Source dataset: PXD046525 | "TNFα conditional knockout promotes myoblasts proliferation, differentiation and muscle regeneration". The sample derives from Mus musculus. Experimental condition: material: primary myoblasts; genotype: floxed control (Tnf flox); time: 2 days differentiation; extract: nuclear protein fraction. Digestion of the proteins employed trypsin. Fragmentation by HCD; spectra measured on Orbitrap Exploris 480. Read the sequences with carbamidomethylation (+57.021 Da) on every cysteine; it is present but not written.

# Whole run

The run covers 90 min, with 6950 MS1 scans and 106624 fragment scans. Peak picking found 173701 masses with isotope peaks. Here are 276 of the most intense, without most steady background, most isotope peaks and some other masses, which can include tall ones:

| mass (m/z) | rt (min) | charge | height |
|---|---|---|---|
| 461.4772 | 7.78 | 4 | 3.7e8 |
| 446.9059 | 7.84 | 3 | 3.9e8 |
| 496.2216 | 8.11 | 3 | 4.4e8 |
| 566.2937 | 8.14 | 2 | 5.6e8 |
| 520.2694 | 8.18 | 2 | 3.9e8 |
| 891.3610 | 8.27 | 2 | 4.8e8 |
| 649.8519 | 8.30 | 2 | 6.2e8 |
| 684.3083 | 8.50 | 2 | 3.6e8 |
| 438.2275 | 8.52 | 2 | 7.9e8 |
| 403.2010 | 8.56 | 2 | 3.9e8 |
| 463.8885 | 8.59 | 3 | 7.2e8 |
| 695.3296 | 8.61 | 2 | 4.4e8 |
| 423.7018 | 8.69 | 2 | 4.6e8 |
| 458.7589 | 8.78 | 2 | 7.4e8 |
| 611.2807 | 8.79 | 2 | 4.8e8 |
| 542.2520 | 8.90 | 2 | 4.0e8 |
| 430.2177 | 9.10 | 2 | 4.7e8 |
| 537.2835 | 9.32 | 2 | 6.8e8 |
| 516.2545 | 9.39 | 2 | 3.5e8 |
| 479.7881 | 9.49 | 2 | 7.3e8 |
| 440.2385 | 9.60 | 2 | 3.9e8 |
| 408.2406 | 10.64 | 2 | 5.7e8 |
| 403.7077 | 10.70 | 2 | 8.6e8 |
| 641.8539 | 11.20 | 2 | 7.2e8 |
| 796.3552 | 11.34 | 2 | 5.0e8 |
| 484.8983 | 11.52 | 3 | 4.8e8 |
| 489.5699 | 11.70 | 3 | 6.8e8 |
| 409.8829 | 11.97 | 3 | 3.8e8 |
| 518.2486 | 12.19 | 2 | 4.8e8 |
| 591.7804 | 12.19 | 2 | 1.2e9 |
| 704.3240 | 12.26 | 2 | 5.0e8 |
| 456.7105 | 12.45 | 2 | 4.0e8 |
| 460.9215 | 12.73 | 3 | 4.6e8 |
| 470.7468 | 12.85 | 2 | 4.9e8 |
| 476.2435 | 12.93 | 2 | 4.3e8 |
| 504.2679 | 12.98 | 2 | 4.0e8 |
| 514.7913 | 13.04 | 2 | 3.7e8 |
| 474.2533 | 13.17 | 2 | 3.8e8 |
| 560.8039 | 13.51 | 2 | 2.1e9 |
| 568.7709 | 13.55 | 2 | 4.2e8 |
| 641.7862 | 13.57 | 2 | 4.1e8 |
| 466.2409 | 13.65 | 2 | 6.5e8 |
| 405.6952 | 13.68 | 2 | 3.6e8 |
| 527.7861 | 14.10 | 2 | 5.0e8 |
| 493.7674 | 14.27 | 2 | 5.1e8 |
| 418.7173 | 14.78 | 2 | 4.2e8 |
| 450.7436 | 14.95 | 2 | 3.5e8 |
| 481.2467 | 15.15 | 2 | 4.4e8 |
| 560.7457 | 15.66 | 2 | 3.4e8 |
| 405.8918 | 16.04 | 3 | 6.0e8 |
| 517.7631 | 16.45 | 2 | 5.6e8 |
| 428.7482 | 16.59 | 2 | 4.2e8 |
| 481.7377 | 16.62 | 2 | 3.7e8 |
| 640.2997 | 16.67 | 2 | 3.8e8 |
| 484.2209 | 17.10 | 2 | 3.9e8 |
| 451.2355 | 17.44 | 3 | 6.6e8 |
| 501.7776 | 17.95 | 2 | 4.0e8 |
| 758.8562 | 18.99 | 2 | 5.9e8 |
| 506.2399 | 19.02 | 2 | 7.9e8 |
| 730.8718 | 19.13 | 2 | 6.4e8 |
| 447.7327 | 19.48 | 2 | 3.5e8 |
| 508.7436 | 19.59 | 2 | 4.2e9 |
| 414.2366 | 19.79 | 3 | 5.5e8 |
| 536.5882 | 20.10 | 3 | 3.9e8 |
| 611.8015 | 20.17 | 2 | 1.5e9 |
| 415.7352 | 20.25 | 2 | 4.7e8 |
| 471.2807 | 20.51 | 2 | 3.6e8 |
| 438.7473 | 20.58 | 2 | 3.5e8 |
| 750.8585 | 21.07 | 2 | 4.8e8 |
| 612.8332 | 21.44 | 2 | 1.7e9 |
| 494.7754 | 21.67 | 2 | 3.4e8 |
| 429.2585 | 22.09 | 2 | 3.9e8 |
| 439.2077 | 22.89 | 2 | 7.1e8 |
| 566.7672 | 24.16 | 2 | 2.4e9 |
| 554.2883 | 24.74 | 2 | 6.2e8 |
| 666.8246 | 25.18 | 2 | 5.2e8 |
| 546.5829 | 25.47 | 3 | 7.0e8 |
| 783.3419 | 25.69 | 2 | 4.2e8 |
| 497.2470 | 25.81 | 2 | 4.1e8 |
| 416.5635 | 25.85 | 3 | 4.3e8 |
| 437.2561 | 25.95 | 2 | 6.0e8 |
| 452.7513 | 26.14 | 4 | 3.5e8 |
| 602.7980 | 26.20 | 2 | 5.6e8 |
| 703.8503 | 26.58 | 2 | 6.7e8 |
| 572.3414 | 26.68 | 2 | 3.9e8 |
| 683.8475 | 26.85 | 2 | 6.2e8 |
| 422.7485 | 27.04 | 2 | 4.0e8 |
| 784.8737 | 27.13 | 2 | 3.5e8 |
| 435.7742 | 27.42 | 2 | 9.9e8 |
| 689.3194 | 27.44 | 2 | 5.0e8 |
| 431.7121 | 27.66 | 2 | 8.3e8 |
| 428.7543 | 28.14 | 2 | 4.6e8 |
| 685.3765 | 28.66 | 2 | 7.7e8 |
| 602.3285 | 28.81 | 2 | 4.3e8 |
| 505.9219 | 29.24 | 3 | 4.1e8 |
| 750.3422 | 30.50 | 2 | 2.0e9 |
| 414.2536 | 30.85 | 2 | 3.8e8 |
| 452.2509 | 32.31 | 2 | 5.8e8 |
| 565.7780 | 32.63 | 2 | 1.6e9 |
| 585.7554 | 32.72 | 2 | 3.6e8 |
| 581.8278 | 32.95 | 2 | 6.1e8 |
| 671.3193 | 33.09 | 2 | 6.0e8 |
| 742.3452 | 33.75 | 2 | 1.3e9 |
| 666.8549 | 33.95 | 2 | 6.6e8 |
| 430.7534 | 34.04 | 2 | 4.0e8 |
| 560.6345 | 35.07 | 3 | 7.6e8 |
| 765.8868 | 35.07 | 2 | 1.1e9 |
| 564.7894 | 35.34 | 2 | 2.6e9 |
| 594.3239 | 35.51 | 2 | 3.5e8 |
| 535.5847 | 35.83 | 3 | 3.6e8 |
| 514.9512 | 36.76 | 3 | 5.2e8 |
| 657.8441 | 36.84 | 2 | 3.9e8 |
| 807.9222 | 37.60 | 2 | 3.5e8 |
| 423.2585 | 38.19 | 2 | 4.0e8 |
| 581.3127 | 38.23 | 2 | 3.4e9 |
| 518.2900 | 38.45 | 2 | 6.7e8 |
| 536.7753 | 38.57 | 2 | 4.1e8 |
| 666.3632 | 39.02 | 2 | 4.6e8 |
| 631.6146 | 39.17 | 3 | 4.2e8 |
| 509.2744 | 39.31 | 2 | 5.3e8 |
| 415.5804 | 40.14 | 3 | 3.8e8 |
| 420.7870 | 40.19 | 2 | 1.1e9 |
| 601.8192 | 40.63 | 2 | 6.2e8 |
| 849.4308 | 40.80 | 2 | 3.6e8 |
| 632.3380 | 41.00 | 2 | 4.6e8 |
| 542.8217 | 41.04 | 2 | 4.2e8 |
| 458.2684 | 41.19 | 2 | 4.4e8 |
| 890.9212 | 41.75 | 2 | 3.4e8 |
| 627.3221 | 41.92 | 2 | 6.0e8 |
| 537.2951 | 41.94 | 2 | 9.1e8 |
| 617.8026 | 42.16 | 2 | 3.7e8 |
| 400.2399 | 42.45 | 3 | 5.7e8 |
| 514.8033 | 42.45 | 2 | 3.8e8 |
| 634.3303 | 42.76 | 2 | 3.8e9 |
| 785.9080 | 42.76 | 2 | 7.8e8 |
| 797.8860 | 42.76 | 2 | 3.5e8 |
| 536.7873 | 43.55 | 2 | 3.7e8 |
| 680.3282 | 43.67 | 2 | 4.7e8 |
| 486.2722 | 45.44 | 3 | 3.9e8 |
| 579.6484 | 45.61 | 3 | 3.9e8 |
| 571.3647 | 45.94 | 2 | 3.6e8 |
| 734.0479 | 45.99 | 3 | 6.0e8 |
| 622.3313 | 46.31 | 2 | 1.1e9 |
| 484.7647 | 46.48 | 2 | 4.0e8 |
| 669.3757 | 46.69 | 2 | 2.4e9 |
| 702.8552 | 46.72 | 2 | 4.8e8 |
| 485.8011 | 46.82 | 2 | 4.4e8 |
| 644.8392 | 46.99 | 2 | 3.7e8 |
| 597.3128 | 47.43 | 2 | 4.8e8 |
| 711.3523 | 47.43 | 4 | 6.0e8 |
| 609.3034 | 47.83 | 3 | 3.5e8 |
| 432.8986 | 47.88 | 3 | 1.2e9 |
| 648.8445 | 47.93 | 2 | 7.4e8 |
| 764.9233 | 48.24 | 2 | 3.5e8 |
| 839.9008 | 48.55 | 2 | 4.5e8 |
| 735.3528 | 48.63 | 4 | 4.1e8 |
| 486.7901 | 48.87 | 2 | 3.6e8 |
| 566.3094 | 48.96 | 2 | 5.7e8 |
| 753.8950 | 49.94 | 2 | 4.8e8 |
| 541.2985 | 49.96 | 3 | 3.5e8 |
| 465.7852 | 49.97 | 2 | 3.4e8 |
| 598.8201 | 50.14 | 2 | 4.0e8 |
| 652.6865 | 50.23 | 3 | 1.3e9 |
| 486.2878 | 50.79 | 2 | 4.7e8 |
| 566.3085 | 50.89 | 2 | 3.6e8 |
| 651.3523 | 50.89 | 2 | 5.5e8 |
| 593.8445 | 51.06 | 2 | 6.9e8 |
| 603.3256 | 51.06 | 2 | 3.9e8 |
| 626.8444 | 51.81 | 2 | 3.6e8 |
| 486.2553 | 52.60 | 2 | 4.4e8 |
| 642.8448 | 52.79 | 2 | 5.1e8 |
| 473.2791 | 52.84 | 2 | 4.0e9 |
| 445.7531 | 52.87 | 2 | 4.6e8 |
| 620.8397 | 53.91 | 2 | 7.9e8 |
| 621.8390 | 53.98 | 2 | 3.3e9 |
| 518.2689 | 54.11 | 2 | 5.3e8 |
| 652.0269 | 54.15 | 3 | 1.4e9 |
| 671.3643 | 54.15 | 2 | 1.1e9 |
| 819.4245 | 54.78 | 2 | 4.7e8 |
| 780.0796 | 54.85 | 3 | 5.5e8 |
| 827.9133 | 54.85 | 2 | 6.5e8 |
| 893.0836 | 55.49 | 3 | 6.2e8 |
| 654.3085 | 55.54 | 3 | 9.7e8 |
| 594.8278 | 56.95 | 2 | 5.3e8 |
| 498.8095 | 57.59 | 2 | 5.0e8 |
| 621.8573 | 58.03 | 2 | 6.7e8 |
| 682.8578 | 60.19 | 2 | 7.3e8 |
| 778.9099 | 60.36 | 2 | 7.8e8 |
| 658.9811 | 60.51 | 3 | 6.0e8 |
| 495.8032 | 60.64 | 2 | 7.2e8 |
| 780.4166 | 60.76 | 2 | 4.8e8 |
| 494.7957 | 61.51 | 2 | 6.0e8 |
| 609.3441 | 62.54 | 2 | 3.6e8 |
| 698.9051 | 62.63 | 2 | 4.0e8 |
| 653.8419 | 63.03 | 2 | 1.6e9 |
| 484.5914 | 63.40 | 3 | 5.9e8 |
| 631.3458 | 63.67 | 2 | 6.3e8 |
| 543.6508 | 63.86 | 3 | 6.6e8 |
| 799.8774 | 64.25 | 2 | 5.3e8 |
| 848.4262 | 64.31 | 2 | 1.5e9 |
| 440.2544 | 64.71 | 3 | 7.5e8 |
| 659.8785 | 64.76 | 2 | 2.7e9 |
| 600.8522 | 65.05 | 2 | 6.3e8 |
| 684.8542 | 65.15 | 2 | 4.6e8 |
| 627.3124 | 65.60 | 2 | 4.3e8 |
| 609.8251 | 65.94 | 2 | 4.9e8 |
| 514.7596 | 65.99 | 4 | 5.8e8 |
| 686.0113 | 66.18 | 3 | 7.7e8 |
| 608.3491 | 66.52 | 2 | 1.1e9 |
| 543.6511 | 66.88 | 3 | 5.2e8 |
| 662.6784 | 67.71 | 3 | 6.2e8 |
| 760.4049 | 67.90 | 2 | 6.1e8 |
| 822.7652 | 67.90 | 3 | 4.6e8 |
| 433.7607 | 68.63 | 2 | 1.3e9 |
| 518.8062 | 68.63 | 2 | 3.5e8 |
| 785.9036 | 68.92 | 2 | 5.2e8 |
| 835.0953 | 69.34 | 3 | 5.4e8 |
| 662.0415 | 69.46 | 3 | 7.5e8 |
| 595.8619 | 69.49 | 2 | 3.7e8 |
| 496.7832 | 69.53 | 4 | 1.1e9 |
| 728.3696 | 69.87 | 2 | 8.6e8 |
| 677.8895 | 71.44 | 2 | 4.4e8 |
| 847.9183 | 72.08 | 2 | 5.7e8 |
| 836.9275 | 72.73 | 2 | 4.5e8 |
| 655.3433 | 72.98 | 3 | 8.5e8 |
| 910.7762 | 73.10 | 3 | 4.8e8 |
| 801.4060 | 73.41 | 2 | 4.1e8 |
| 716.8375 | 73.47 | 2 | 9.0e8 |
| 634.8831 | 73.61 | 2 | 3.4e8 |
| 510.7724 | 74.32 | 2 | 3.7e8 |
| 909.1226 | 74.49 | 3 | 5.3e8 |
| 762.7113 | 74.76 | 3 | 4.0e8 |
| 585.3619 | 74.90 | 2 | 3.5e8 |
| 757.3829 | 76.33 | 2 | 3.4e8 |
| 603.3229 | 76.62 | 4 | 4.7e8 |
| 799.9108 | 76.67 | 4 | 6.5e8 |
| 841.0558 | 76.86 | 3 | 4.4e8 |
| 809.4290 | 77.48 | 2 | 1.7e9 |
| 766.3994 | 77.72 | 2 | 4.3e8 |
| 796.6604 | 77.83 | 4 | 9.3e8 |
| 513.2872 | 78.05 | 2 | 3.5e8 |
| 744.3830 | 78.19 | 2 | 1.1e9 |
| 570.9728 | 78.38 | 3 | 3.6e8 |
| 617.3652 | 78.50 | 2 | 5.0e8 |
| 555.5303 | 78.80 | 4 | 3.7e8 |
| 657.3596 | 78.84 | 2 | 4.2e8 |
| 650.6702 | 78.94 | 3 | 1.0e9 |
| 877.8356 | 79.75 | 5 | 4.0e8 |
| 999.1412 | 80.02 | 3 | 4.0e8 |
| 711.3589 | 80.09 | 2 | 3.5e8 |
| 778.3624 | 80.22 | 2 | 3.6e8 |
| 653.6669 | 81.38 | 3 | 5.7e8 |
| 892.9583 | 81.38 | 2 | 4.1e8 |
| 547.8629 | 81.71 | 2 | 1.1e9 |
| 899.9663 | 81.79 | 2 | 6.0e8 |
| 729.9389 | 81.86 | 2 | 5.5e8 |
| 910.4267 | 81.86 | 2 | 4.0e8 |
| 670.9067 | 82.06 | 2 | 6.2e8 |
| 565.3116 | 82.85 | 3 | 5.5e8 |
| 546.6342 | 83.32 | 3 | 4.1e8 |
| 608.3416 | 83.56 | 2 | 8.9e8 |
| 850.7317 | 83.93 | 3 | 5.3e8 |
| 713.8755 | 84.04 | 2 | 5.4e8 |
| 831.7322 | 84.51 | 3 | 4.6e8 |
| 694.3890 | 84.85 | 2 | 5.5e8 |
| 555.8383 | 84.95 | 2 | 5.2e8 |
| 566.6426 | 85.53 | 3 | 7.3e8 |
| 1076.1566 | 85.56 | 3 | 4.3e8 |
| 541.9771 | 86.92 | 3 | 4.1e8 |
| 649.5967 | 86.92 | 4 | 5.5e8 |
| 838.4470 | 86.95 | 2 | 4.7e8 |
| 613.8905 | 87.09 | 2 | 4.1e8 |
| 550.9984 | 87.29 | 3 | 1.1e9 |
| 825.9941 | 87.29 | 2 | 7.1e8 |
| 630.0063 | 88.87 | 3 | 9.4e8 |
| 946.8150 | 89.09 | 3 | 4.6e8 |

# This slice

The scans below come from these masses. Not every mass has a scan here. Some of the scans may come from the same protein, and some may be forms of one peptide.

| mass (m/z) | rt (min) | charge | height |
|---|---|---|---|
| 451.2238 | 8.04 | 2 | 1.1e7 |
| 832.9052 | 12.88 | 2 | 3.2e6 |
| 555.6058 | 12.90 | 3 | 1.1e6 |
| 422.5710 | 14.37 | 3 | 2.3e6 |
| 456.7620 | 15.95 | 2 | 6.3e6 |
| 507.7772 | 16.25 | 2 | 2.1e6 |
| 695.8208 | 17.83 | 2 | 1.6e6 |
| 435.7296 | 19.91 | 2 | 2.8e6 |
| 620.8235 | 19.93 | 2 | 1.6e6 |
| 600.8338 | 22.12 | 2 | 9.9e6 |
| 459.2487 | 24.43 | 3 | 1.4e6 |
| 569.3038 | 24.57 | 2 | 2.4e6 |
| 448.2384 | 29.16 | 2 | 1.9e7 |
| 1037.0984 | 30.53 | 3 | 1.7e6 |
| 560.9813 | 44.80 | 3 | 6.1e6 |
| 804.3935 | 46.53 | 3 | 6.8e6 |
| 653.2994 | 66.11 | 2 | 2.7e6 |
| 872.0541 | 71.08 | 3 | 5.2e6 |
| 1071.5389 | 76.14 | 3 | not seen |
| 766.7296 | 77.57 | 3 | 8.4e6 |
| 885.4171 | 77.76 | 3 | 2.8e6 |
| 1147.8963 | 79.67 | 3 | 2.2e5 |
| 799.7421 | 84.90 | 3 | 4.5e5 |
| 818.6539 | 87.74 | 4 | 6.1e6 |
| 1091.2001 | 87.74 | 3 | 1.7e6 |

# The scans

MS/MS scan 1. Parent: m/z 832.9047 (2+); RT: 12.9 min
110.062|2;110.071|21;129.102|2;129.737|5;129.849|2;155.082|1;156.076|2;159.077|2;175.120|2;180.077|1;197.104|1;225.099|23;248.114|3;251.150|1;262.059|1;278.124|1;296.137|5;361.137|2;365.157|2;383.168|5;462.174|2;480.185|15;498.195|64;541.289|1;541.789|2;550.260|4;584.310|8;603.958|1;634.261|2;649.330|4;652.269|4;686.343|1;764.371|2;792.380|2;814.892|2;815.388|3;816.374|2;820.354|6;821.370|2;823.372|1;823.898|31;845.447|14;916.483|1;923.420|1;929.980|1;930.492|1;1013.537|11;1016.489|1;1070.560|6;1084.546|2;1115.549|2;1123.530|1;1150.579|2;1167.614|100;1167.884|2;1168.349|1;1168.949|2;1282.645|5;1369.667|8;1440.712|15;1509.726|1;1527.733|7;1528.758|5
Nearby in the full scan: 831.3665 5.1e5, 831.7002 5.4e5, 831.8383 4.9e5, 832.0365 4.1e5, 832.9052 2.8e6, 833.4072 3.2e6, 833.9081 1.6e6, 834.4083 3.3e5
Candidate: HSASDPGPAPVVNSSSR
Confidence in the match: 0.99
Alternative assignments: -
Protein: Transport and Golgi organization protein 1 homolog (Mia3, Q8BI84)
Fragment ions: Imm-H = 110.071, int PG = 155.082, int SA = 159.077, y1 = 175.120, a2 = 197.104, b2 = 225.099, b3-H2O = 278.124, b3 = 296.137, int SASD = 361.137, b4-H2O = 365.157, b4 = 383.168, b5-H2O = 480.185, b5 = 498.195, y5 = 550.260, y12++ = 584.310, b7-H2O = 634.261, y6 = 649.330, b7 = 652.269, y16++ = 764.371, b9 = 820.354, parent-H2O++ = 823.898, y8 = 845.447, y9 = 916.483, y10 = 1013.537, b11 = 1016.489, y11 = 1070.560, b12 = 1115.549, y12-NH3 = 1150.579, y12 = 1167.614, y13 = 1282.645, y14 = 1369.667, y15 = 1440.712, y16-H2O = 1509.726, y16 = 1527.733

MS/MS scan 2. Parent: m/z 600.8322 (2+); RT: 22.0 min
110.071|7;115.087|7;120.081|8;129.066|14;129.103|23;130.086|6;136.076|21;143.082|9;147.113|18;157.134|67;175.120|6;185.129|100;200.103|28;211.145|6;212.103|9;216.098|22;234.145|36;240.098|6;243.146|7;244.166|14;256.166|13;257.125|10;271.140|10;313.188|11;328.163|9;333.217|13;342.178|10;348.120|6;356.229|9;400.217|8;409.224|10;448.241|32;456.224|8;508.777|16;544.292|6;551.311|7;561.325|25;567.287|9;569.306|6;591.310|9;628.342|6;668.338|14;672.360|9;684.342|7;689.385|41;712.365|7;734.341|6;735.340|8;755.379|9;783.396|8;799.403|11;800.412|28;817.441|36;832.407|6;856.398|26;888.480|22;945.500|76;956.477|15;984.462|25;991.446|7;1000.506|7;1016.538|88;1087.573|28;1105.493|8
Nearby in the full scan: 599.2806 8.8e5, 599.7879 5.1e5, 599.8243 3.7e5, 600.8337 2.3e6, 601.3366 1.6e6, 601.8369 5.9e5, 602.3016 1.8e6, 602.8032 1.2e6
Candidate: unassigned

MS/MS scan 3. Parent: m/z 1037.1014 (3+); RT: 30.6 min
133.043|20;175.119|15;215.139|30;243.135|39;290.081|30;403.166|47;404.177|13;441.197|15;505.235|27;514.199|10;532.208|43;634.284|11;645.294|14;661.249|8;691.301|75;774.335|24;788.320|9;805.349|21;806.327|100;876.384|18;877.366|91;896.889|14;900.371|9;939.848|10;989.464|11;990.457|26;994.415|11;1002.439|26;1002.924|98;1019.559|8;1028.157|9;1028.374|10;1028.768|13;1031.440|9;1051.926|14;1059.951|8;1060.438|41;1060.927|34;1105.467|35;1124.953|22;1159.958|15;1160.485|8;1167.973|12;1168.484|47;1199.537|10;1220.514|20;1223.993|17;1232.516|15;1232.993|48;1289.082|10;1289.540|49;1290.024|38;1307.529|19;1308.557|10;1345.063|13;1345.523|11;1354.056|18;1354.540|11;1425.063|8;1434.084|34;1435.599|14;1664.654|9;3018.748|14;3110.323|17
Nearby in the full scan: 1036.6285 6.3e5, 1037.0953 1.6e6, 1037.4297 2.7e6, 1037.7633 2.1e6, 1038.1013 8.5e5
Candidate: LECELESEDPDKGGNESDDLAN(+0.98)GETGGDR
Confidence in the match: 0.99
Alternative assignments: -
Protein: Transport and Golgi organization protein 1 homolog (Mia3, Q8BI84)
Fragment ions: Imm-C(cam) = 133.043, y1 = 175.119, a2 = 215.139, b2 = 243.135, int EC = 290.081, b3 = 403.166, y5 = 505.235, b4-H2O = 514.199, b4 = 532.208, y6 = 634.284, b5 = 645.294, y7 = 691.301, b6 = 774.335, y8-H2O = 788.320, y8 = 806.327, y9 = 877.366, y18++ = 896.889, y10 = 990.457, y20-NH3++ = 994.415, y20++ = 1002.924, y21-NH3++ = 1051.926, y21++ = 1060.438, y11 = 1105.467, y22++ = 1124.953, y23-NH3++ = 1159.958, y23++ = 1168.484, y12 = 1220.514, y24-H2O++ = 1223.993, y24++ = 1232.993, y25++ = 1289.540, y13 = 1307.529, y26-H2O++ = 1345.063, y26-NH3++ = 1345.523, y26++ = 1354.056, y27-H2O++ = 1425.063, y27++ = 1434.084, y17 = 1664.654

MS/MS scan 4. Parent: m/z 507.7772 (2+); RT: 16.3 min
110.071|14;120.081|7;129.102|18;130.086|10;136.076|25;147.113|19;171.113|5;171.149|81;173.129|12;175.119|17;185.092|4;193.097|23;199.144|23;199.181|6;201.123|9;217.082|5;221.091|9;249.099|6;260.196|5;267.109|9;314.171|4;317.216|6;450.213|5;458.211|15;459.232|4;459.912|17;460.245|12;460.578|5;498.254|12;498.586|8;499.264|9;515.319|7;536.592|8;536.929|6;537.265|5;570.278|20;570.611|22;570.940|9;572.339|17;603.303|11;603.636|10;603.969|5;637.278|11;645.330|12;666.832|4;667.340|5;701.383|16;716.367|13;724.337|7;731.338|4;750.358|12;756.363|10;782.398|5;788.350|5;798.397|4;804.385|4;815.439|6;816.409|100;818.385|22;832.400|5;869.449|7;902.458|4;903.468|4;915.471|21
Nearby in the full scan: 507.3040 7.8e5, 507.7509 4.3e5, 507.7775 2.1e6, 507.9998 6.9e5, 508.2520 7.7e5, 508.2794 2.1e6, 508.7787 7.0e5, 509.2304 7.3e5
Candidate: VVDEGPTGIK
Confidence in the match: 0.99
Alternative assignments: -
Protein: Monocarboxylate transporter 4 (Slc16a3, P57787)
Fragment ions: y1-H2O = 129.102, y1-NH3 = 130.086, y1 = 147.113, a2 = 171.149, b2 = 199.144, y2 = 260.196, b3 = 314.171, y3 = 317.216, parent-NH3++ = 499.264, y5 = 515.319, y6 = 572.339, y7 = 701.383, y8-H2O = 798.397, y8 = 816.409, y9 = 915.471

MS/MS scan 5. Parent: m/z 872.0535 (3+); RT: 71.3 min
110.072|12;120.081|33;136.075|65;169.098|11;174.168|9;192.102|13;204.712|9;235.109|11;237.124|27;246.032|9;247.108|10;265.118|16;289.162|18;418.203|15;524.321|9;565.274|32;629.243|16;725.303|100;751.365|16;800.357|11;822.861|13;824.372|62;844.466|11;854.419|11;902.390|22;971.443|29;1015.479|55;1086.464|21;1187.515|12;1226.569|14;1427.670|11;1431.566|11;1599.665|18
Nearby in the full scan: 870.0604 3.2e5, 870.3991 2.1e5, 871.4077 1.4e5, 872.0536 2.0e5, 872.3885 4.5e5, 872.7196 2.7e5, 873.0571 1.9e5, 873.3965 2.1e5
Candidate: YTEEELHIPADETDFVCFEGGR
Confidence in the match: 0.99
Alternative assignments: -
Protein: Transport and Golgi organization protein 1 homolog (Mia3, Q8BI84)
Fragment ions: Imm-H = 110.072, Imm-F = 120.081, Imm-Y = 136.075, int PA = 169.098, a2 = 237.124, b2-H2O = 247.108, b2 = 265.118, y3 = 289.162, y4 = 418.203, y5 = 565.274, int PADETD = 629.243, y6 = 725.303, y7 = 824.372, b7 = 902.390, y8 = 971.443, b8 = 1015.479, y9 = 1086.464, y10 = 1187.515, y12 = 1431.566, y14 = 1599.665

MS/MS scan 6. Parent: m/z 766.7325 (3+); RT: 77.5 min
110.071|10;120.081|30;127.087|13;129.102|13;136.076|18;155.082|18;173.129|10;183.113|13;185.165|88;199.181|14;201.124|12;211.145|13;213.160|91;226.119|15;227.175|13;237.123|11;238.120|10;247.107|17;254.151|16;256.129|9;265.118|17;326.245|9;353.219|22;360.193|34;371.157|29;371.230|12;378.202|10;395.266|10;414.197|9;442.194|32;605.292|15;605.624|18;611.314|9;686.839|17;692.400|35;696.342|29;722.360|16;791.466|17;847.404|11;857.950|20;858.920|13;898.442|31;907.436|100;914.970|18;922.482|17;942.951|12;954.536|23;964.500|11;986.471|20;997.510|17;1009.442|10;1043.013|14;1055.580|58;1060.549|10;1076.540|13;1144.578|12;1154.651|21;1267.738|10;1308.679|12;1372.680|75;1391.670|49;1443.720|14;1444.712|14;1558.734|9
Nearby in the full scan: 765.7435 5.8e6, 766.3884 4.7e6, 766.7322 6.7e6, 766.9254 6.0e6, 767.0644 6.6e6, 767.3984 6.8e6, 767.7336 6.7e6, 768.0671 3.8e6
Candidate: unassigned

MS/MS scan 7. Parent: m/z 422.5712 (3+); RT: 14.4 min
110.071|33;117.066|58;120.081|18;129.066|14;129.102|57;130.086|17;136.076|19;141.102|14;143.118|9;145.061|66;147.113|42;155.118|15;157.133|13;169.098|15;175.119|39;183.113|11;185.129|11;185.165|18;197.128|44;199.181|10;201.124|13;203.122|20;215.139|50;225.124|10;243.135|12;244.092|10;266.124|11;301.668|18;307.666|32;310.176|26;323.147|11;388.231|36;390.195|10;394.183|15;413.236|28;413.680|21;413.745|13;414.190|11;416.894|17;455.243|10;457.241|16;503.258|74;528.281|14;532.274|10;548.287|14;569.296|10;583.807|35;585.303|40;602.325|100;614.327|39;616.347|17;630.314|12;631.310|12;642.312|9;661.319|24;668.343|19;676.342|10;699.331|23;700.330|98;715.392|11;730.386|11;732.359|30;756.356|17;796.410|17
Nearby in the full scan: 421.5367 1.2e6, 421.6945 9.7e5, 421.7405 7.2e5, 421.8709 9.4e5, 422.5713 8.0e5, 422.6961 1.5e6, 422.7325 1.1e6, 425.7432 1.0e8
Candidate: KDIIQGEHLGR
Confidence in the match: 0.90
Alternative assignments: -
Protein: Tyrosine-protein kinase JAK1 (Jak1, P52332)
Fragment ions: Imm-H = 110.071, y1 = 175.119, y7-NH3++ = 390.195, parent-NH3+++ = 416.894, y8++ = 455.243, y10++ = 569.296, y6 = 668.343, y7 = 796.410

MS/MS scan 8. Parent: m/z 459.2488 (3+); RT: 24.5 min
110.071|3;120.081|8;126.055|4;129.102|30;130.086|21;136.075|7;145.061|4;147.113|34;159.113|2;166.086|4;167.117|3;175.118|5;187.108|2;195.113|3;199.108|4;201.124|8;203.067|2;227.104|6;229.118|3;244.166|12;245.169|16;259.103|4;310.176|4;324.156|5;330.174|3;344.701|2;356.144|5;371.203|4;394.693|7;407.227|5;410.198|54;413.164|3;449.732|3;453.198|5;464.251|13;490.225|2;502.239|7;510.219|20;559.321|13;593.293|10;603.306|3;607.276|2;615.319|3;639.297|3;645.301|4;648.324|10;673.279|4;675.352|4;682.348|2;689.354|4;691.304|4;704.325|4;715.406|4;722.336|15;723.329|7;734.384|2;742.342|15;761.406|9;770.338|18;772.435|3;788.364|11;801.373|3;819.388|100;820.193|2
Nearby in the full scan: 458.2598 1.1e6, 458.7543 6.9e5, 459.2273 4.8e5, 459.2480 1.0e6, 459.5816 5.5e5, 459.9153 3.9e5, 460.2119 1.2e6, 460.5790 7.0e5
Candidate: KQNMILSDEAVK
Confidence in the match: 0.99
Alternative assignments: -
Protein: Transport and Golgi organization protein 1 homolog (Mia3, Q8BI84)
Fragment ions: b2-H2O++ = 120.081, y1-H2O = 129.102, y1-NH3 = 130.086, y1 = 147.113, y3++ = 159.113, b3 = 371.203, b4 = 502.239, b5 = 615.319, y6 = 648.324, y7 = 761.406

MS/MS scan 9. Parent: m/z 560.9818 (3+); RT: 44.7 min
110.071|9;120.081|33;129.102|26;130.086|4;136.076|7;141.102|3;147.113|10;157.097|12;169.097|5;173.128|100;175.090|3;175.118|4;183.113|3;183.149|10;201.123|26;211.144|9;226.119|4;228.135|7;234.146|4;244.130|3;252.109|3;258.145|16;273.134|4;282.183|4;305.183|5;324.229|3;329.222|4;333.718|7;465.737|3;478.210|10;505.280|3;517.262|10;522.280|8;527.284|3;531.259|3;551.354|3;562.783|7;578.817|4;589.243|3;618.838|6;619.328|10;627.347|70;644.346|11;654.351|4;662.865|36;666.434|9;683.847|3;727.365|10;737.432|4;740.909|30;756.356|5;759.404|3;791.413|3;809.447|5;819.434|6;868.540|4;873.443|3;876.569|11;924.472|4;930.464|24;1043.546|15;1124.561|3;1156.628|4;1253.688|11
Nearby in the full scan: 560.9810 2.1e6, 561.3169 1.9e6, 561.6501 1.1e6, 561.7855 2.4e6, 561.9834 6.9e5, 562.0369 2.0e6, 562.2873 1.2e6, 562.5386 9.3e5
Candidate: SLGVAPLLGNNKPDASK
Confidence in the match: 0.99
Alternative assignments: -
Protein: Transport and Golgi organization protein 1 homolog (Mia3, Q8BI84)
Fragment ions: y1-H2O = 129.102, y1-NH3 = 130.086, int AP-CO = 141.102, y1 = 147.113, int GV = 157.097, int AP = 169.097, a2 = 173.128, b2-H2O = 183.113, int PL-CO = 183.149, b2 = 201.123, int PL = 211.144, int GVA = 228.135, y2 = 234.146, b3 = 258.145, int APL = 282.183, y3 = 305.183, int PLL = 324.229, y9++ = 465.737, y5 = 517.262, y10++ = 522.280, y11++ = 578.817, y12-NH3++ = 618.838, y12++ = 627.347, y13-NH3++ = 654.351, y13++ = 662.865, y15++ = 740.909, y7 = 759.404, y8 = 873.443, y9 = 930.464, y10 = 1043.546, y11 = 1156.628, y12 = 1253.688

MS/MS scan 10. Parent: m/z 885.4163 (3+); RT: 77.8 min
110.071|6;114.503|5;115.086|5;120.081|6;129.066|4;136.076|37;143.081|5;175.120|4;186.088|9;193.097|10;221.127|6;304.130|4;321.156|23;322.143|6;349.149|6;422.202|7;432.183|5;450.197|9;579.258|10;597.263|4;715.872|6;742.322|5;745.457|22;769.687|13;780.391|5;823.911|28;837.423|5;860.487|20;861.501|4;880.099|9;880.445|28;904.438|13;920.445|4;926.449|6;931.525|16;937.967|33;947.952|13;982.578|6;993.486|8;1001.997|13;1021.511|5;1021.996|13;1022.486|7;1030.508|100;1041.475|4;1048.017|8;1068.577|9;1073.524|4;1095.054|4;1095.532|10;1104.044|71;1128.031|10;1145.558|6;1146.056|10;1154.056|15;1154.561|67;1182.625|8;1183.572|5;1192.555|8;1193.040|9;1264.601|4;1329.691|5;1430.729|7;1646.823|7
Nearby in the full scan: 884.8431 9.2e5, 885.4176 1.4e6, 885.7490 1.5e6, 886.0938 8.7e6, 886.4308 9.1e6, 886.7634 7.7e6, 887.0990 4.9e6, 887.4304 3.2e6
Candidate: AAQECSISPLCHNLFALYDESTK
Confidence in the match: 0.90
Alternative assignments: -
Protein: Tyrosine-protein kinase JAK1 (Jak1, P52332)
Fragment ions: Imm-H = 110.071, a2 = 115.086, Imm-F = 120.081, Imm-Y = 136.076, b2 = 143.081, y5 = 579.258, y6 = 742.322, y15++ = 904.438, y8 = 926.449, y16++ = 947.952, y18++ = 1048.017, y9 = 1073.524, y19++ = 1128.031, y20++ = 1192.555

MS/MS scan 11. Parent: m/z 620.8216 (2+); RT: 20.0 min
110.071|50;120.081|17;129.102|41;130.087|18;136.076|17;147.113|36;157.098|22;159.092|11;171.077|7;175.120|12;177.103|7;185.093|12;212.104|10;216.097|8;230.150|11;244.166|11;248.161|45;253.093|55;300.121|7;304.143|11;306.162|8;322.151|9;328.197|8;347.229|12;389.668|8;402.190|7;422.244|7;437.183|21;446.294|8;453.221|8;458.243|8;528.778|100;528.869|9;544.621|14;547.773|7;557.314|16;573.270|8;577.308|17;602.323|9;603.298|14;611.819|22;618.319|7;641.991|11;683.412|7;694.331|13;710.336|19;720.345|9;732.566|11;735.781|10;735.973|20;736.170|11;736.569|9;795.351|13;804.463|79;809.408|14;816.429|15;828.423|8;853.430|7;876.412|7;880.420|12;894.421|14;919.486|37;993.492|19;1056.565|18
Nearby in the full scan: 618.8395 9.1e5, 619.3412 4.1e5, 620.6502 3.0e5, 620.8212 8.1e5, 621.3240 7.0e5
Candidate: SPHDPNFVVTK
Confidence in the match: 0.99
Alternative assignments: -
Protein: Polyglutamine-binding protein 1 (Pqbp1, Q91VJ5)
Fragment ions: Imm-H = 110.071, Imm-F = 120.081, y1-H2O = 129.102, y1-NH3 = 130.087, y1 = 147.113, a2 = 157.098, b2 = 185.093, int PN = 212.104, y2-H2O = 230.150, y2 = 248.161, int HD = 253.093, b3-H2O = 304.143, b3 = 322.151, y3 = 347.229, b7-NH3++ = 389.668, b4 = 437.183, y4 = 446.294, int PNFV = 458.243, y9++ = 528.778, b10++ = 547.773, int PNFVV = 557.314, y10++ = 577.308, parent-H2O++ = 611.819, b7 = 795.351, y7 = 804.463, b8-H2O = 876.412, b8 = 894.421, y8 = 919.486, b9 = 993.492, y9 = 1056.565

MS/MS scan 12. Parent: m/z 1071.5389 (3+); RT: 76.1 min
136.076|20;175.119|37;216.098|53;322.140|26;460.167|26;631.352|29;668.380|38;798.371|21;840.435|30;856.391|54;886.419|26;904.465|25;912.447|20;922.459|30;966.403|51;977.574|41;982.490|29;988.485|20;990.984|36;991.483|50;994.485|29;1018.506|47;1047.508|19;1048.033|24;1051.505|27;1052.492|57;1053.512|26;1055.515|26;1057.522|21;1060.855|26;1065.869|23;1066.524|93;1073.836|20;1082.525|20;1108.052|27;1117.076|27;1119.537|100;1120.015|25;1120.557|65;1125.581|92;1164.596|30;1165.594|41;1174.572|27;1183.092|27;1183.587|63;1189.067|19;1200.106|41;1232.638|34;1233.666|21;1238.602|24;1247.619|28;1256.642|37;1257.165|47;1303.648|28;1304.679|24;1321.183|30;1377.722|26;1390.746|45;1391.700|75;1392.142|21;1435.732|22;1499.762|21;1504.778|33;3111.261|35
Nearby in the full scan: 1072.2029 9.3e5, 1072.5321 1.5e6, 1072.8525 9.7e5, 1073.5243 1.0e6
Candidate: SQEDLEIALTHKDDNISALTNCITQLNR
Confidence in the match: 0.90
Alternative assignments: -
Protein: Transport and Golgi organization protein 1 homolog (Mia3, Q8BI84)
Fragment ions: y1 = 175.119, b2 = 216.098, b4 = 460.167, y5 = 631.352, b14++ = 798.371, b8 = 886.419, y7 = 904.465, b9-NH3 = 982.490, y17++ = 988.485, b18++ = 990.984, b18++ M+1 = 991.483, y8 = 1018.506, b19++ = 1047.508, y18-H2O++ = 1048.033, parent-NH3+++ = 1065.869, b10-H2O = 1082.525, y9 = 1119.537, y10 = 1232.638, y22-NH3++ = 1247.619

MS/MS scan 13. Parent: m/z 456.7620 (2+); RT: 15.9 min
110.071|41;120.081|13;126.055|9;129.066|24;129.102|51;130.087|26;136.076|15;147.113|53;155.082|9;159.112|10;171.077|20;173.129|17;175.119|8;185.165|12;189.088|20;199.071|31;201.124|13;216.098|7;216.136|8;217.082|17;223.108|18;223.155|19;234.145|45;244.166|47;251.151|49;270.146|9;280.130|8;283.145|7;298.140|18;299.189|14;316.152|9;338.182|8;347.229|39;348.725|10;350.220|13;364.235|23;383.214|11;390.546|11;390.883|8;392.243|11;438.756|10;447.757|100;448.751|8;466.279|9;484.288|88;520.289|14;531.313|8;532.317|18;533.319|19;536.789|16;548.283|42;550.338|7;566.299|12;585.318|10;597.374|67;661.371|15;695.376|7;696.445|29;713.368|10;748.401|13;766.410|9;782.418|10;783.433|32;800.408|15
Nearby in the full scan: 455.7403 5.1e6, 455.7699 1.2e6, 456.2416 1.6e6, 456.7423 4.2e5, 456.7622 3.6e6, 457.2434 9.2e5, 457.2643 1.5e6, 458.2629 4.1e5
Candidate: ESVIHISK
Confidence in the match: 0.99
Alternative assignments: -
Protein: Transport and Golgi organization protein 1 homolog (Mia3, Q8BI84) (or a close relative)
Fragment ions: Imm-H = 110.071, y1-H2O = 129.102, y1-NH3 = 130.087, y1 = 147.113, int IS-CO = 173.129, a2 = 189.088, b2-H2O = 199.071, int IS = 201.124, y2-H2O = 216.136, b2 = 217.082, int IH-CO = 223.155, y2 = 234.145, int IH = 251.151, b3-H2O = 298.140, y5++ = 299.189, b3 = 316.152, int HIS = 338.182, y3 = 347.229, y6++ = 348.725, int VIH = 350.220, int IHI = 364.235, y7++ = 392.243, parent-H2O++ = 447.757, y4-H2O = 466.279, y4 = 484.288, b5-H2O = 548.283, b5 = 566.299, y5 = 597.374, b6-H2O = 661.371, y6 = 696.445, b7-H2O = 748.401, b7 = 766.410

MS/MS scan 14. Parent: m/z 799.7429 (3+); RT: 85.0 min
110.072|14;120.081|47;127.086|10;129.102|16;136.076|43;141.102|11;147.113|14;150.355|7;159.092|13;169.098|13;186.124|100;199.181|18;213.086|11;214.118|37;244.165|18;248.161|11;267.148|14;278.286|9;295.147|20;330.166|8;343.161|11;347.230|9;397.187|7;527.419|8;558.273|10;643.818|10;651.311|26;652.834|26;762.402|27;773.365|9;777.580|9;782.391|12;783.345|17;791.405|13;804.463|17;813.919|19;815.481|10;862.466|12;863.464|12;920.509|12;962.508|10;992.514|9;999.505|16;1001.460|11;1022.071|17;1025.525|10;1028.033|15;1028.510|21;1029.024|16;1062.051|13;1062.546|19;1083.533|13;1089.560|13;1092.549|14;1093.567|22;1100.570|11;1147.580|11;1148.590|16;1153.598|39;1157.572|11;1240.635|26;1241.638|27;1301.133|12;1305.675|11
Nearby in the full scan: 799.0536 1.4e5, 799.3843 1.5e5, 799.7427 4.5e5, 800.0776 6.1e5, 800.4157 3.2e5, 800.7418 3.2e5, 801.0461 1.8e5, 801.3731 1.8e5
Relative to scan 11, the neutral mass is about 1156.58 Da heavier. Recurring here: that scan's y1, y2, y3 and y7.
Candidate: NVETDLVSWLSPHDPNFVVTK
Confidence in the match: 0.99
Alternative assignments: -
Protein: Polyglutamine-binding protein 1 (Pqbp1, Q91VJ5)
Fragment ions: Imm-H = 110.072, Imm-F = 120.081, y1-H2O = 129.102, y1 = 147.113, Imm-W = 159.092, a2 = 186.124, b2 = 214.118, y2 = 248.161, int VET = 330.166, b3 = 343.161, y3 = 347.230, y7 = 804.463, y14++ = 813.919, y15++ = 863.464, y18++ = 1028.033, y19-H2O++ = 1083.533, y19++ = 1092.549, y10 = 1153.598, b10 = 1157.572, y11 = 1240.635, y11 M+1 = 1241.638

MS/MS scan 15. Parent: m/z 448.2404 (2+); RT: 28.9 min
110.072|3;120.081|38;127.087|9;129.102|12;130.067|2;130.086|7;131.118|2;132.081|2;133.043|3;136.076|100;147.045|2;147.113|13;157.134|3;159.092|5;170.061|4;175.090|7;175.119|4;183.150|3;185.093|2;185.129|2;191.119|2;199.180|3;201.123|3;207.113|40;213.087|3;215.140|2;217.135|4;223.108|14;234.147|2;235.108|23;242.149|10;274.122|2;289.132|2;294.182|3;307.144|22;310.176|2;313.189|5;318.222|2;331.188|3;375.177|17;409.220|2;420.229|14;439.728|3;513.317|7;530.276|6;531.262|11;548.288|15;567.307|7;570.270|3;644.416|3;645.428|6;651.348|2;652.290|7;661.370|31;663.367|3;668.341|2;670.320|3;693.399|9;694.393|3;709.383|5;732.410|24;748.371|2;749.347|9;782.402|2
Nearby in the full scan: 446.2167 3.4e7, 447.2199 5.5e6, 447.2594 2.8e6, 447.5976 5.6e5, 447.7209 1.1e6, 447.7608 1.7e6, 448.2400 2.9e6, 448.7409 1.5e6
Candidate: YAIQICK
Confidence in the match: 0.99
Alternative assignments: -
Protein: Tyrosine-protein kinase JAK1 (Jak1, P52332)
Fragment ions: y1-H2O = 129.102, y1-NH3 = 130.086, Imm-C(cam) = 133.043, Imm-Y = 136.076, y1 = 147.113, int AI-CO = 157.134, int AI = 185.129, a2 = 207.113, b2 = 235.108, int IQ = 242.149, int IC = 274.122, y2-H2O = 289.132, y2 = 307.144, int AIQ = 313.189, y5++ = 331.188, y3 = 420.229, parent-NH3++ = 439.728, y4-H2O = 530.276, y4-NH3 = 531.262, y4 = 548.288, y5 = 661.370, y6 = 732.410

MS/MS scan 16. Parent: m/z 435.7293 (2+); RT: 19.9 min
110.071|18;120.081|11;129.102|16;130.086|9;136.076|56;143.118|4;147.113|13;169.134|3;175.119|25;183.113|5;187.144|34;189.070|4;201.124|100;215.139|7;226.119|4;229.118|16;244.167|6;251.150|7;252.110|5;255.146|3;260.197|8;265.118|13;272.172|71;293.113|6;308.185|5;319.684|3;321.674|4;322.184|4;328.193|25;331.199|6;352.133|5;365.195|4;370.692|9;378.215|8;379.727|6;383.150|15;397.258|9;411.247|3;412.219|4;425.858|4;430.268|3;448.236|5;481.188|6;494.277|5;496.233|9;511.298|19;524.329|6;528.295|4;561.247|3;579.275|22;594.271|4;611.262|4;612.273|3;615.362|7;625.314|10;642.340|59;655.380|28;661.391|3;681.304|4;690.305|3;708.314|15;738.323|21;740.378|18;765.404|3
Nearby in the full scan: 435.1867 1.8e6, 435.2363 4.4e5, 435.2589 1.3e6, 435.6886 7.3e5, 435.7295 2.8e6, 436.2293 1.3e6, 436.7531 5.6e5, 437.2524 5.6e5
Candidate: DLMNHLK
Confidence in the match: 0.99
Alternative assignments: -
Protein: Tyrosine-protein kinase JAK1 (Jak1, P52332)
Fragment ions: Imm-H = 110.071, y1-H2O = 129.102, y1-NH3 = 130.086, y1 = 147.113, a2 = 201.124, b2 = 229.118, y2 = 260.197, y5++ = 321.674, int NHL = 365.195, y6++ = 378.215, int MNH = 383.150, y3 = 397.258, y4-NH3 = 494.277, int LMNH = 496.233, y4 = 511.298, b5 = 611.262, y5-NH3 = 625.314, y5 = 642.340

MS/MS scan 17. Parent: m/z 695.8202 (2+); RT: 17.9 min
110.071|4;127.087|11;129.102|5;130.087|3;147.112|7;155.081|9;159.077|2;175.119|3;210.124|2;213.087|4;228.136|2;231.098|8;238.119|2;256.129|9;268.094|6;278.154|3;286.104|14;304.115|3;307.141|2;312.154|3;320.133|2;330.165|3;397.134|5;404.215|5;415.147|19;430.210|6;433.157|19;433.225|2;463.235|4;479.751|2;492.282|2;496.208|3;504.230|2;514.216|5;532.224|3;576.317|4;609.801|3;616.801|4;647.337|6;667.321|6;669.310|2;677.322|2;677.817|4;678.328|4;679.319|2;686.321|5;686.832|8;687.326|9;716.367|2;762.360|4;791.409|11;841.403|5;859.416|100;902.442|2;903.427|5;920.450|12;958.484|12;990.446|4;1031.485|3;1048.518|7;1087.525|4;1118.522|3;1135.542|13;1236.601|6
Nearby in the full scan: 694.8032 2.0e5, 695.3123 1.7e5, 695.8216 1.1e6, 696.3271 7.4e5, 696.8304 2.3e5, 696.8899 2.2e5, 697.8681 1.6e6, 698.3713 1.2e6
Candidate: DSTEVPDGSVSGP(+15.99)K
Confidence in the match: 0.70
Alternative assignments: -
Protein: Transport and Golgi organization protein 1 homolog (Mia3, Q8BI84), if the peptide is right
Fragment ions: y1-H2O = 129.102, y1-NH3 = 130.087, y1 = 147.112, int PD = 213.087, int TE = 231.098, b3-H2O = 286.104, b3 = 304.115, int VPD = 312.154, int TEV = 330.165, y4 = 404.215, b4-H2O = 415.147, y9++ = 430.210, b4 = 433.157, y10++ = 479.751, a5 = 504.230, b5-H2O = 514.216, b5 = 532.224, y7 = 647.337, y8 = 762.360, y9-H2O = 841.403, y9 = 859.416, y10 = 958.484, y11 = 1087.525

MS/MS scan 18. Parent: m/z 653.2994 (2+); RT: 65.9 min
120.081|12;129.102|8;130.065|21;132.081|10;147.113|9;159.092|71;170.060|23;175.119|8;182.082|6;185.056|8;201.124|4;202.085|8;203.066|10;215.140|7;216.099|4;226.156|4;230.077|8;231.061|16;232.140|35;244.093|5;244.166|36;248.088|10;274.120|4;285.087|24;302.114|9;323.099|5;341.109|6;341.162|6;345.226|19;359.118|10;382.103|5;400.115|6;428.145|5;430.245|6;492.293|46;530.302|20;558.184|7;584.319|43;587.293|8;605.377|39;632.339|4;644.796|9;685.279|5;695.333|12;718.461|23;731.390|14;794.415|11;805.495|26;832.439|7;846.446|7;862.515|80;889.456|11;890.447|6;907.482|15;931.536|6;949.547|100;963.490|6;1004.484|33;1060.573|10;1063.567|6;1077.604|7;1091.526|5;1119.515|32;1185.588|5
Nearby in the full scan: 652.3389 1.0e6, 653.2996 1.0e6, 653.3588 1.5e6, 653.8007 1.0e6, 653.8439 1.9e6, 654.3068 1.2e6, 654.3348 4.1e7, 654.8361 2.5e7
Candidate: WDN(+0.98)GTFPGWPK
Confidence in the match: 0.99
Alternative assignments: -
Protein: Splicing factor 3A subunit 3 (Sf3a3, Q9D554)
Fragment ions: Imm-F = 120.081, y1-H2O = 129.102, y1 = 147.113, Imm-W = 159.092, y2-H2O = 226.156, y2 = 244.166, a2 = 274.120, b2 = 302.114, int PGW = 341.162, b3-NH3 = 400.115, y3 = 430.245, b5-NH3 = 558.184, y5 = 584.319, y6 = 731.390, y7 = 832.439, y8 = 889.456, y9 = 1004.484, y10 = 1119.515

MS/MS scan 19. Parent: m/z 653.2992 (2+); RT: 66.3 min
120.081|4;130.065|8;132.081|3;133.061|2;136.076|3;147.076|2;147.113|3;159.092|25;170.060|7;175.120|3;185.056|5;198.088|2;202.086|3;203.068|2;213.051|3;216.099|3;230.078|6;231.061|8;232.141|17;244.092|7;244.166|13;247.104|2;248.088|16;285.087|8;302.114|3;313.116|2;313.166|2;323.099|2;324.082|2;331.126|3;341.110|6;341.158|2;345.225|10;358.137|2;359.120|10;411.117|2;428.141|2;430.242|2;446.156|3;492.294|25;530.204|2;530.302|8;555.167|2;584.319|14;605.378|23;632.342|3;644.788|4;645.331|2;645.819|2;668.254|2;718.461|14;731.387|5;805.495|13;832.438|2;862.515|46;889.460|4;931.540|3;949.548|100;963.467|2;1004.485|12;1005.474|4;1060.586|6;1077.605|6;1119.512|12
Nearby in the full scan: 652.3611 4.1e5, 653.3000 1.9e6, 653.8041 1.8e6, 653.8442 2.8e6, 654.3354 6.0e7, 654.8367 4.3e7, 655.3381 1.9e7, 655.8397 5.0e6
The same precursor as scan 18 and at about the same time. Shared peaks include that scan's y2, y3, y5, y6, y7, y8, y9 and y10.
Candidate: WDN(+0.98)GTFPGWPK
Confidence in the match: 0.99
Alternative assignments: -
Protein: Splicing factor 3A subunit 3 (Sf3a3, Q9D554)
Fragment ions: Imm-F = 120.081, y1 = 147.113, Imm-W = 159.092, y2 = 244.166, b2 = 302.114, y3 = 430.242, y5 = 584.319, parent-NH3++ = 644.788, y6 = 731.387, y7 = 832.438, y8 = 889.460, y9 = 1004.485, y10 = 1119.512

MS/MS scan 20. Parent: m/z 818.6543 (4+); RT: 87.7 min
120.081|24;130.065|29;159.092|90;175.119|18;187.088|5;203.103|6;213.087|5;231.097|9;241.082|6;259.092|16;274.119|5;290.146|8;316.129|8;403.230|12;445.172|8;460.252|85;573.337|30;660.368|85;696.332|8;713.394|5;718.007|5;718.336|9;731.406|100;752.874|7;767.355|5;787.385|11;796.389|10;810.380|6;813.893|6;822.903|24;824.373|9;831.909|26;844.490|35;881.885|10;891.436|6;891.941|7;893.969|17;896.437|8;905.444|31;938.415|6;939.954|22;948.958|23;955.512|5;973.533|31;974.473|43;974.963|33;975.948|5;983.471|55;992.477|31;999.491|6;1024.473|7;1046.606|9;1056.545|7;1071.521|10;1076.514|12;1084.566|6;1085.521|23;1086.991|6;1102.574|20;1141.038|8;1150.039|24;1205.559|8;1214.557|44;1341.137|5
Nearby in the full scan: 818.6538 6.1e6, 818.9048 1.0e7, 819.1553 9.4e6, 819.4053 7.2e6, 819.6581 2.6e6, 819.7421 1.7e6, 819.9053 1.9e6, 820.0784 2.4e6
Candidate: ETSSALTHAGAHLDLSAFSSWEELASLGLDR
Confidence in the match: 0.99
Alternative assignments: -
Protein: Splicing factor 3A subunit 3 (Sf3a3, Q9D554)
Fragment ions: Imm-F = 120.081, Imm-W = 159.092, y1 = 175.119, a2 = 203.103, b2-H2O = 213.087, b2 = 231.097, int EE-H2O = 241.082, int EE = 259.092, int SW = 274.119, y2 = 290.146, int WE = 316.129, y3 = 403.230, int WEE = 445.172, y4 = 460.252, y5 = 573.337, y6 = 660.368, b14++ = 696.332, y7-H2O = 713.394, y7 = 731.406, b15++ = 752.874, b16-H2O++ = 787.385, b16++ = 796.389, b17-H2O++ = 822.903, b17++ = 831.909, y8 = 844.490, b18-H2O++ = 896.437, b18++ = 905.444, b19-H2O++ = 939.954, b19++ = 948.958, y9 = 973.533, b20-H2O++ = 983.471, b20++ = 992.477, b21-H2O++ = 1076.514, y10-H2O = 1084.566, b21++ = 1085.521, y10 = 1102.574, b22-H2O++ = 1141.038, b22++ = 1150.039, b23-H2O++ = 1205.559, b23++ = 1214.557, b26-H2O++ = 1341.137

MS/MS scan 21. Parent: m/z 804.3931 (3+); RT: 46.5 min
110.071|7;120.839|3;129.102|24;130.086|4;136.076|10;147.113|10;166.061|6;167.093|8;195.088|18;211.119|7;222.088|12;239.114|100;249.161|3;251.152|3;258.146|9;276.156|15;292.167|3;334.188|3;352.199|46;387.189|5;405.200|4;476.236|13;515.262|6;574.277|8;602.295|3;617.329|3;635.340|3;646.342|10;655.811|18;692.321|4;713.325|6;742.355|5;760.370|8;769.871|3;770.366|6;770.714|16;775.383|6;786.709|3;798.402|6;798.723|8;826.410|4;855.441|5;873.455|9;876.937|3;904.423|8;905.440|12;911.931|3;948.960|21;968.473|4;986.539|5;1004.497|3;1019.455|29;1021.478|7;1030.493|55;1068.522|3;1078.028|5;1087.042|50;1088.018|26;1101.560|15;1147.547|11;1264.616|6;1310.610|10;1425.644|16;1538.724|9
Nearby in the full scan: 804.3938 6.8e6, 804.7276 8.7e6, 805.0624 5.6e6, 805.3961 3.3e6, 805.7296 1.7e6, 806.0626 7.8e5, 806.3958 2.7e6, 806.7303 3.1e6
Candidate: THIYSGTLLDYKDEEGIAEEK
Confidence in the match: 0.99
Alternative assignments: -
Protein: Tyrosine-protein kinase JAK1 (Jak1, P52332)
Fragment ions: Imm-H = 110.071, y1-H2O = 129.102, y1-NH3 = 130.086, Imm-Y = 136.076, y1 = 147.113, a2 = 211.119, b2 = 239.114, int HI = 251.152, y2-H2O = 258.146, y2 = 276.156, int YK = 292.167, b3-H2O = 334.188, b3 = 352.199, y3-H2O = 387.189, y3 = 405.200, y4 = 476.236, b4 = 515.262, y10++ = 574.277, b5 = 602.295, y6 = 646.342, y11++ = 655.811, y12++ = 713.325, b7-H2O = 742.355, b7 = 760.370, y13++ = 769.871, y13++ M+1 = 770.366, y20+++ = 770.714, y7 = 775.383, parent-NH3+++ = 798.723, y14++ = 826.410, b8-H2O = 855.441, b8 = 873.455, y15++ = 876.937, y8 = 904.423, y16++ = 905.440, b16++ = 911.931, y17++ = 948.960, b17++ = 968.473, b9 = 986.539, y9 = 1019.455, y18-H2O++ = 1021.478, y18++ = 1030.493, b19++ = 1068.522, y19-H2O++ = 1078.028, y19++ = 1087.042, b10 = 1101.560, y10 = 1147.547, b11 = 1264.616, y11 = 1310.610, y12 = 1425.644, y13 = 1538.724

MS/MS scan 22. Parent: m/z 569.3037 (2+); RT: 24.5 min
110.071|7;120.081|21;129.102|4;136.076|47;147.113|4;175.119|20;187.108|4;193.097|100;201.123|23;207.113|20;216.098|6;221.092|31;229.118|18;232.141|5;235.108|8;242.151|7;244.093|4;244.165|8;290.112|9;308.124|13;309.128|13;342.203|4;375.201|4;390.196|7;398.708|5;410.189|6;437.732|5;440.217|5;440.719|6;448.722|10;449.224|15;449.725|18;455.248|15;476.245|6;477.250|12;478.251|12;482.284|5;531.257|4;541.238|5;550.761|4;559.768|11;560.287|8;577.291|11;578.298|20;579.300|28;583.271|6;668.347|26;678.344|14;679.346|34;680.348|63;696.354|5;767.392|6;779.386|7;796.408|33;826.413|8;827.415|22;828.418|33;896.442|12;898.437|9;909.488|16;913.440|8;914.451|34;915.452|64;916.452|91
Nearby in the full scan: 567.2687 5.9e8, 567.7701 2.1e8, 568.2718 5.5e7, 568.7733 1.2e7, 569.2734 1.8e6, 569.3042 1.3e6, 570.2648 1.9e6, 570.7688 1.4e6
Relative to scan 7, this peptide measures about 128.10 Da lighter. Recurring here: scan 7's y1, y6, y7 and y8++.
Candidate: DIIQGEHLGR
Confidence in the match: 0.99
Alternative assignments: -
Protein: Tyrosine-protein kinase JAK1 (Jak1, P52332)
Fragment ions: Imm-H = 110.071, y1 = 175.119, a2 = 201.123, b2 = 229.118, y2 = 232.141, b3 = 342.203, y7-NH3++ = 390.196, y7++ = 398.708, y8++ = 455.248, y4 = 482.284, y6 = 668.347, y7-NH3 = 779.386, y7 = 796.408, y8 = 909.488
Probable co-eluting peptide: NEEAIFDSSK (2+), giving y1 = 147.113, b2 = 244.093, y5 = 583.271, y6 = 696.354, y7 = 767.392, y8 = 896.442

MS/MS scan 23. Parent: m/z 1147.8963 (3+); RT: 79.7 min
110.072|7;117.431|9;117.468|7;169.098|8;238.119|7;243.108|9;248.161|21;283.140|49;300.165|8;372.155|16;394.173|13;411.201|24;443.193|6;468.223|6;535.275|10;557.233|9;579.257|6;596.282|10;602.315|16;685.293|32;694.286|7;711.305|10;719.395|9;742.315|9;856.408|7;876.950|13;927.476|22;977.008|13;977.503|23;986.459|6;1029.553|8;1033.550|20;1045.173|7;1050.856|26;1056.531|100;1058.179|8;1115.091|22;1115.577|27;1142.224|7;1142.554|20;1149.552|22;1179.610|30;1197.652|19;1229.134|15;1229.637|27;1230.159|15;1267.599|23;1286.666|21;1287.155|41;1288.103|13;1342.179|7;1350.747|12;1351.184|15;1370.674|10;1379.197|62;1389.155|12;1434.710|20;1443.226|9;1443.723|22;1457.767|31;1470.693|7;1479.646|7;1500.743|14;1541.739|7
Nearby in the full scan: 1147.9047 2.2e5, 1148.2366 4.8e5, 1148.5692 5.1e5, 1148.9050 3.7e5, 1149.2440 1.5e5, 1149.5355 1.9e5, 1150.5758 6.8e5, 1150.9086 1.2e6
Candidate: (-17.03)-QYPANQGQDVEYLVTGTHPYPAGPGVALTADTK
Confidence in the match: 0.99
Alternative assignments: -
Protein: Pleiotropic regulator 1 (Plrg1, Q922V4)
Fragment ions: Imm-H = 110.072, int PA = 169.098, int NQ = 243.108, y2 = 248.161, int PAN = 283.140, b3 = 372.155, int PANQ = 411.201, b4 = 443.193, int PANQG = 468.223, y5 = 535.275, b5 = 557.233, int PANQGQ = 596.282, b6 = 685.293, y7 = 719.395, b7 = 742.315, y18++ = 876.950, y19++ = 927.476, y20++ = 977.008, y20++ M+1 = 977.503, y11 = 1029.553, y21++ = 1033.550, y31+++ = 1056.531, y22++ = 1115.091, parent-NH3+++ = 1142.224, parent-NH3+++ M+1 = 1142.554, y23++ = 1179.610, y13 = 1197.652, y24++ = 1229.134, y24++ M+1 = 1229.637, y25++ = 1286.666, y26-NH3++ = 1342.179, y27-NH3++ = 1370.674, y27++ = 1379.197, b27-NH3++ = 1389.155, y28-NH3++ = 1434.710, y28++ = 1443.226, y28++ M+1 = 1443.723, y15 = 1457.767

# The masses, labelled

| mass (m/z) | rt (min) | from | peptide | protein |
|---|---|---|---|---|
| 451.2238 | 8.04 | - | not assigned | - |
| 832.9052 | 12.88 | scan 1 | HSASDPGPAPVVNSSSR | Mia3 |
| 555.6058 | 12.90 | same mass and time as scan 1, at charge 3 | HSASDPGPAPVVNSSSR | Mia3 |
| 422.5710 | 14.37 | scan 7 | KDIIQGEHLGR | Jak1 |
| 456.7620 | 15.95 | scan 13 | ESVIHISK | Mia3 (or a close relative) |
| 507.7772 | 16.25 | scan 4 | VVDEGPTGIK | Slc16a3 |
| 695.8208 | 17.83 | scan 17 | DSTEVPDGSVSGP(+15.99)K (uncertain) | Mia3, if the peptide is right |
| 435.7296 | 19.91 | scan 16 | DLMNHLK | Jak1 |
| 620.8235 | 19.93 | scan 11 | SPHDPNFVVTK | Pqbp1 |
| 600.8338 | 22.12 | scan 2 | not assigned | - |
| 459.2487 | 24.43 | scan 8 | KQNMILSDEAVK | Mia3 |
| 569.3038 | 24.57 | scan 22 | DIIQGEHLGR | Jak1 |
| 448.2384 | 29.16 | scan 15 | YAIQICK | Jak1 |
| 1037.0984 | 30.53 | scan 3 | LECELESEDPDKGGNESDDLAN(+0.98)GETGGDR | Mia3 |
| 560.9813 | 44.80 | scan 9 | SLGVAPLLGNNKPDASK | Mia3 |
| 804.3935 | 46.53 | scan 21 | THIYSGTLLDYKDEEGIAEEK | Jak1 |
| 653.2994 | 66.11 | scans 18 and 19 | WDN(+0.98)GTFPGWPK | Sf3a3 |
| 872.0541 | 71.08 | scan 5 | YTEEELHIPADETDFVCFEGGR | Mia3 |
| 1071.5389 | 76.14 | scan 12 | SQEDLEIALTHKDDNISALTNCITQLNR | Mia3 |
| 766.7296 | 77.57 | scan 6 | not assigned | - |
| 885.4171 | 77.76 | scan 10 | AAQECSISPLCHNLFALYDESTK | Jak1 |
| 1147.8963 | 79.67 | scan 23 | (-17.03)-QYPANQGQDVEYLVTGTHPYPAGPGVALTADTK | Plrg1 |
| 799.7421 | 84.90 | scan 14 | NVETDLVSWLSPHDPNFVVTK | Pqbp1 |
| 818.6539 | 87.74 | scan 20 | ETSSALTHAGAHLDLSAFSSWEELASLGLDR | Sf3a3 |
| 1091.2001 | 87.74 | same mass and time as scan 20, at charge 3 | ETSSALTHAGAHLDLSAFSSWEELASLGLDR | Sf3a3 |

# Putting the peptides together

- Scans 1, 3, 5, 8, 9, 12 and 13: 7 peptides of Transport and Golgi organization protein 1 homolog (Mia3, Q8BI84). These scans cover residues 108-129, 515-522, 559-575, 1280-1291, 1414-1470 and 1751-1767 of its 1930 residues. 1 of the peptides could also come from a close relative. Scan 17 may belong here too.
- Scans 7, 10, 15, 16, 21 and 22: 6 peptides of Tyrosine-protein kinase JAK1 (Jak1, P52332). These scans cover residues 64-86, 520-526, 580-590, 594-614 and 982-988 of its 1153 residues.
- Scans 11 and 14: 2 peptides of Polyglutamine-binding protein 1 (Pqbp1, Q91VJ5). These scans cover residues 67-87 of its 263 residues.
- Scans 18, 19 and 20: 2 peptides of Splicing factor 3A subunit 3 (Sf3a3, Q9D554). These scans cover residues 221-262 of its 501 residues.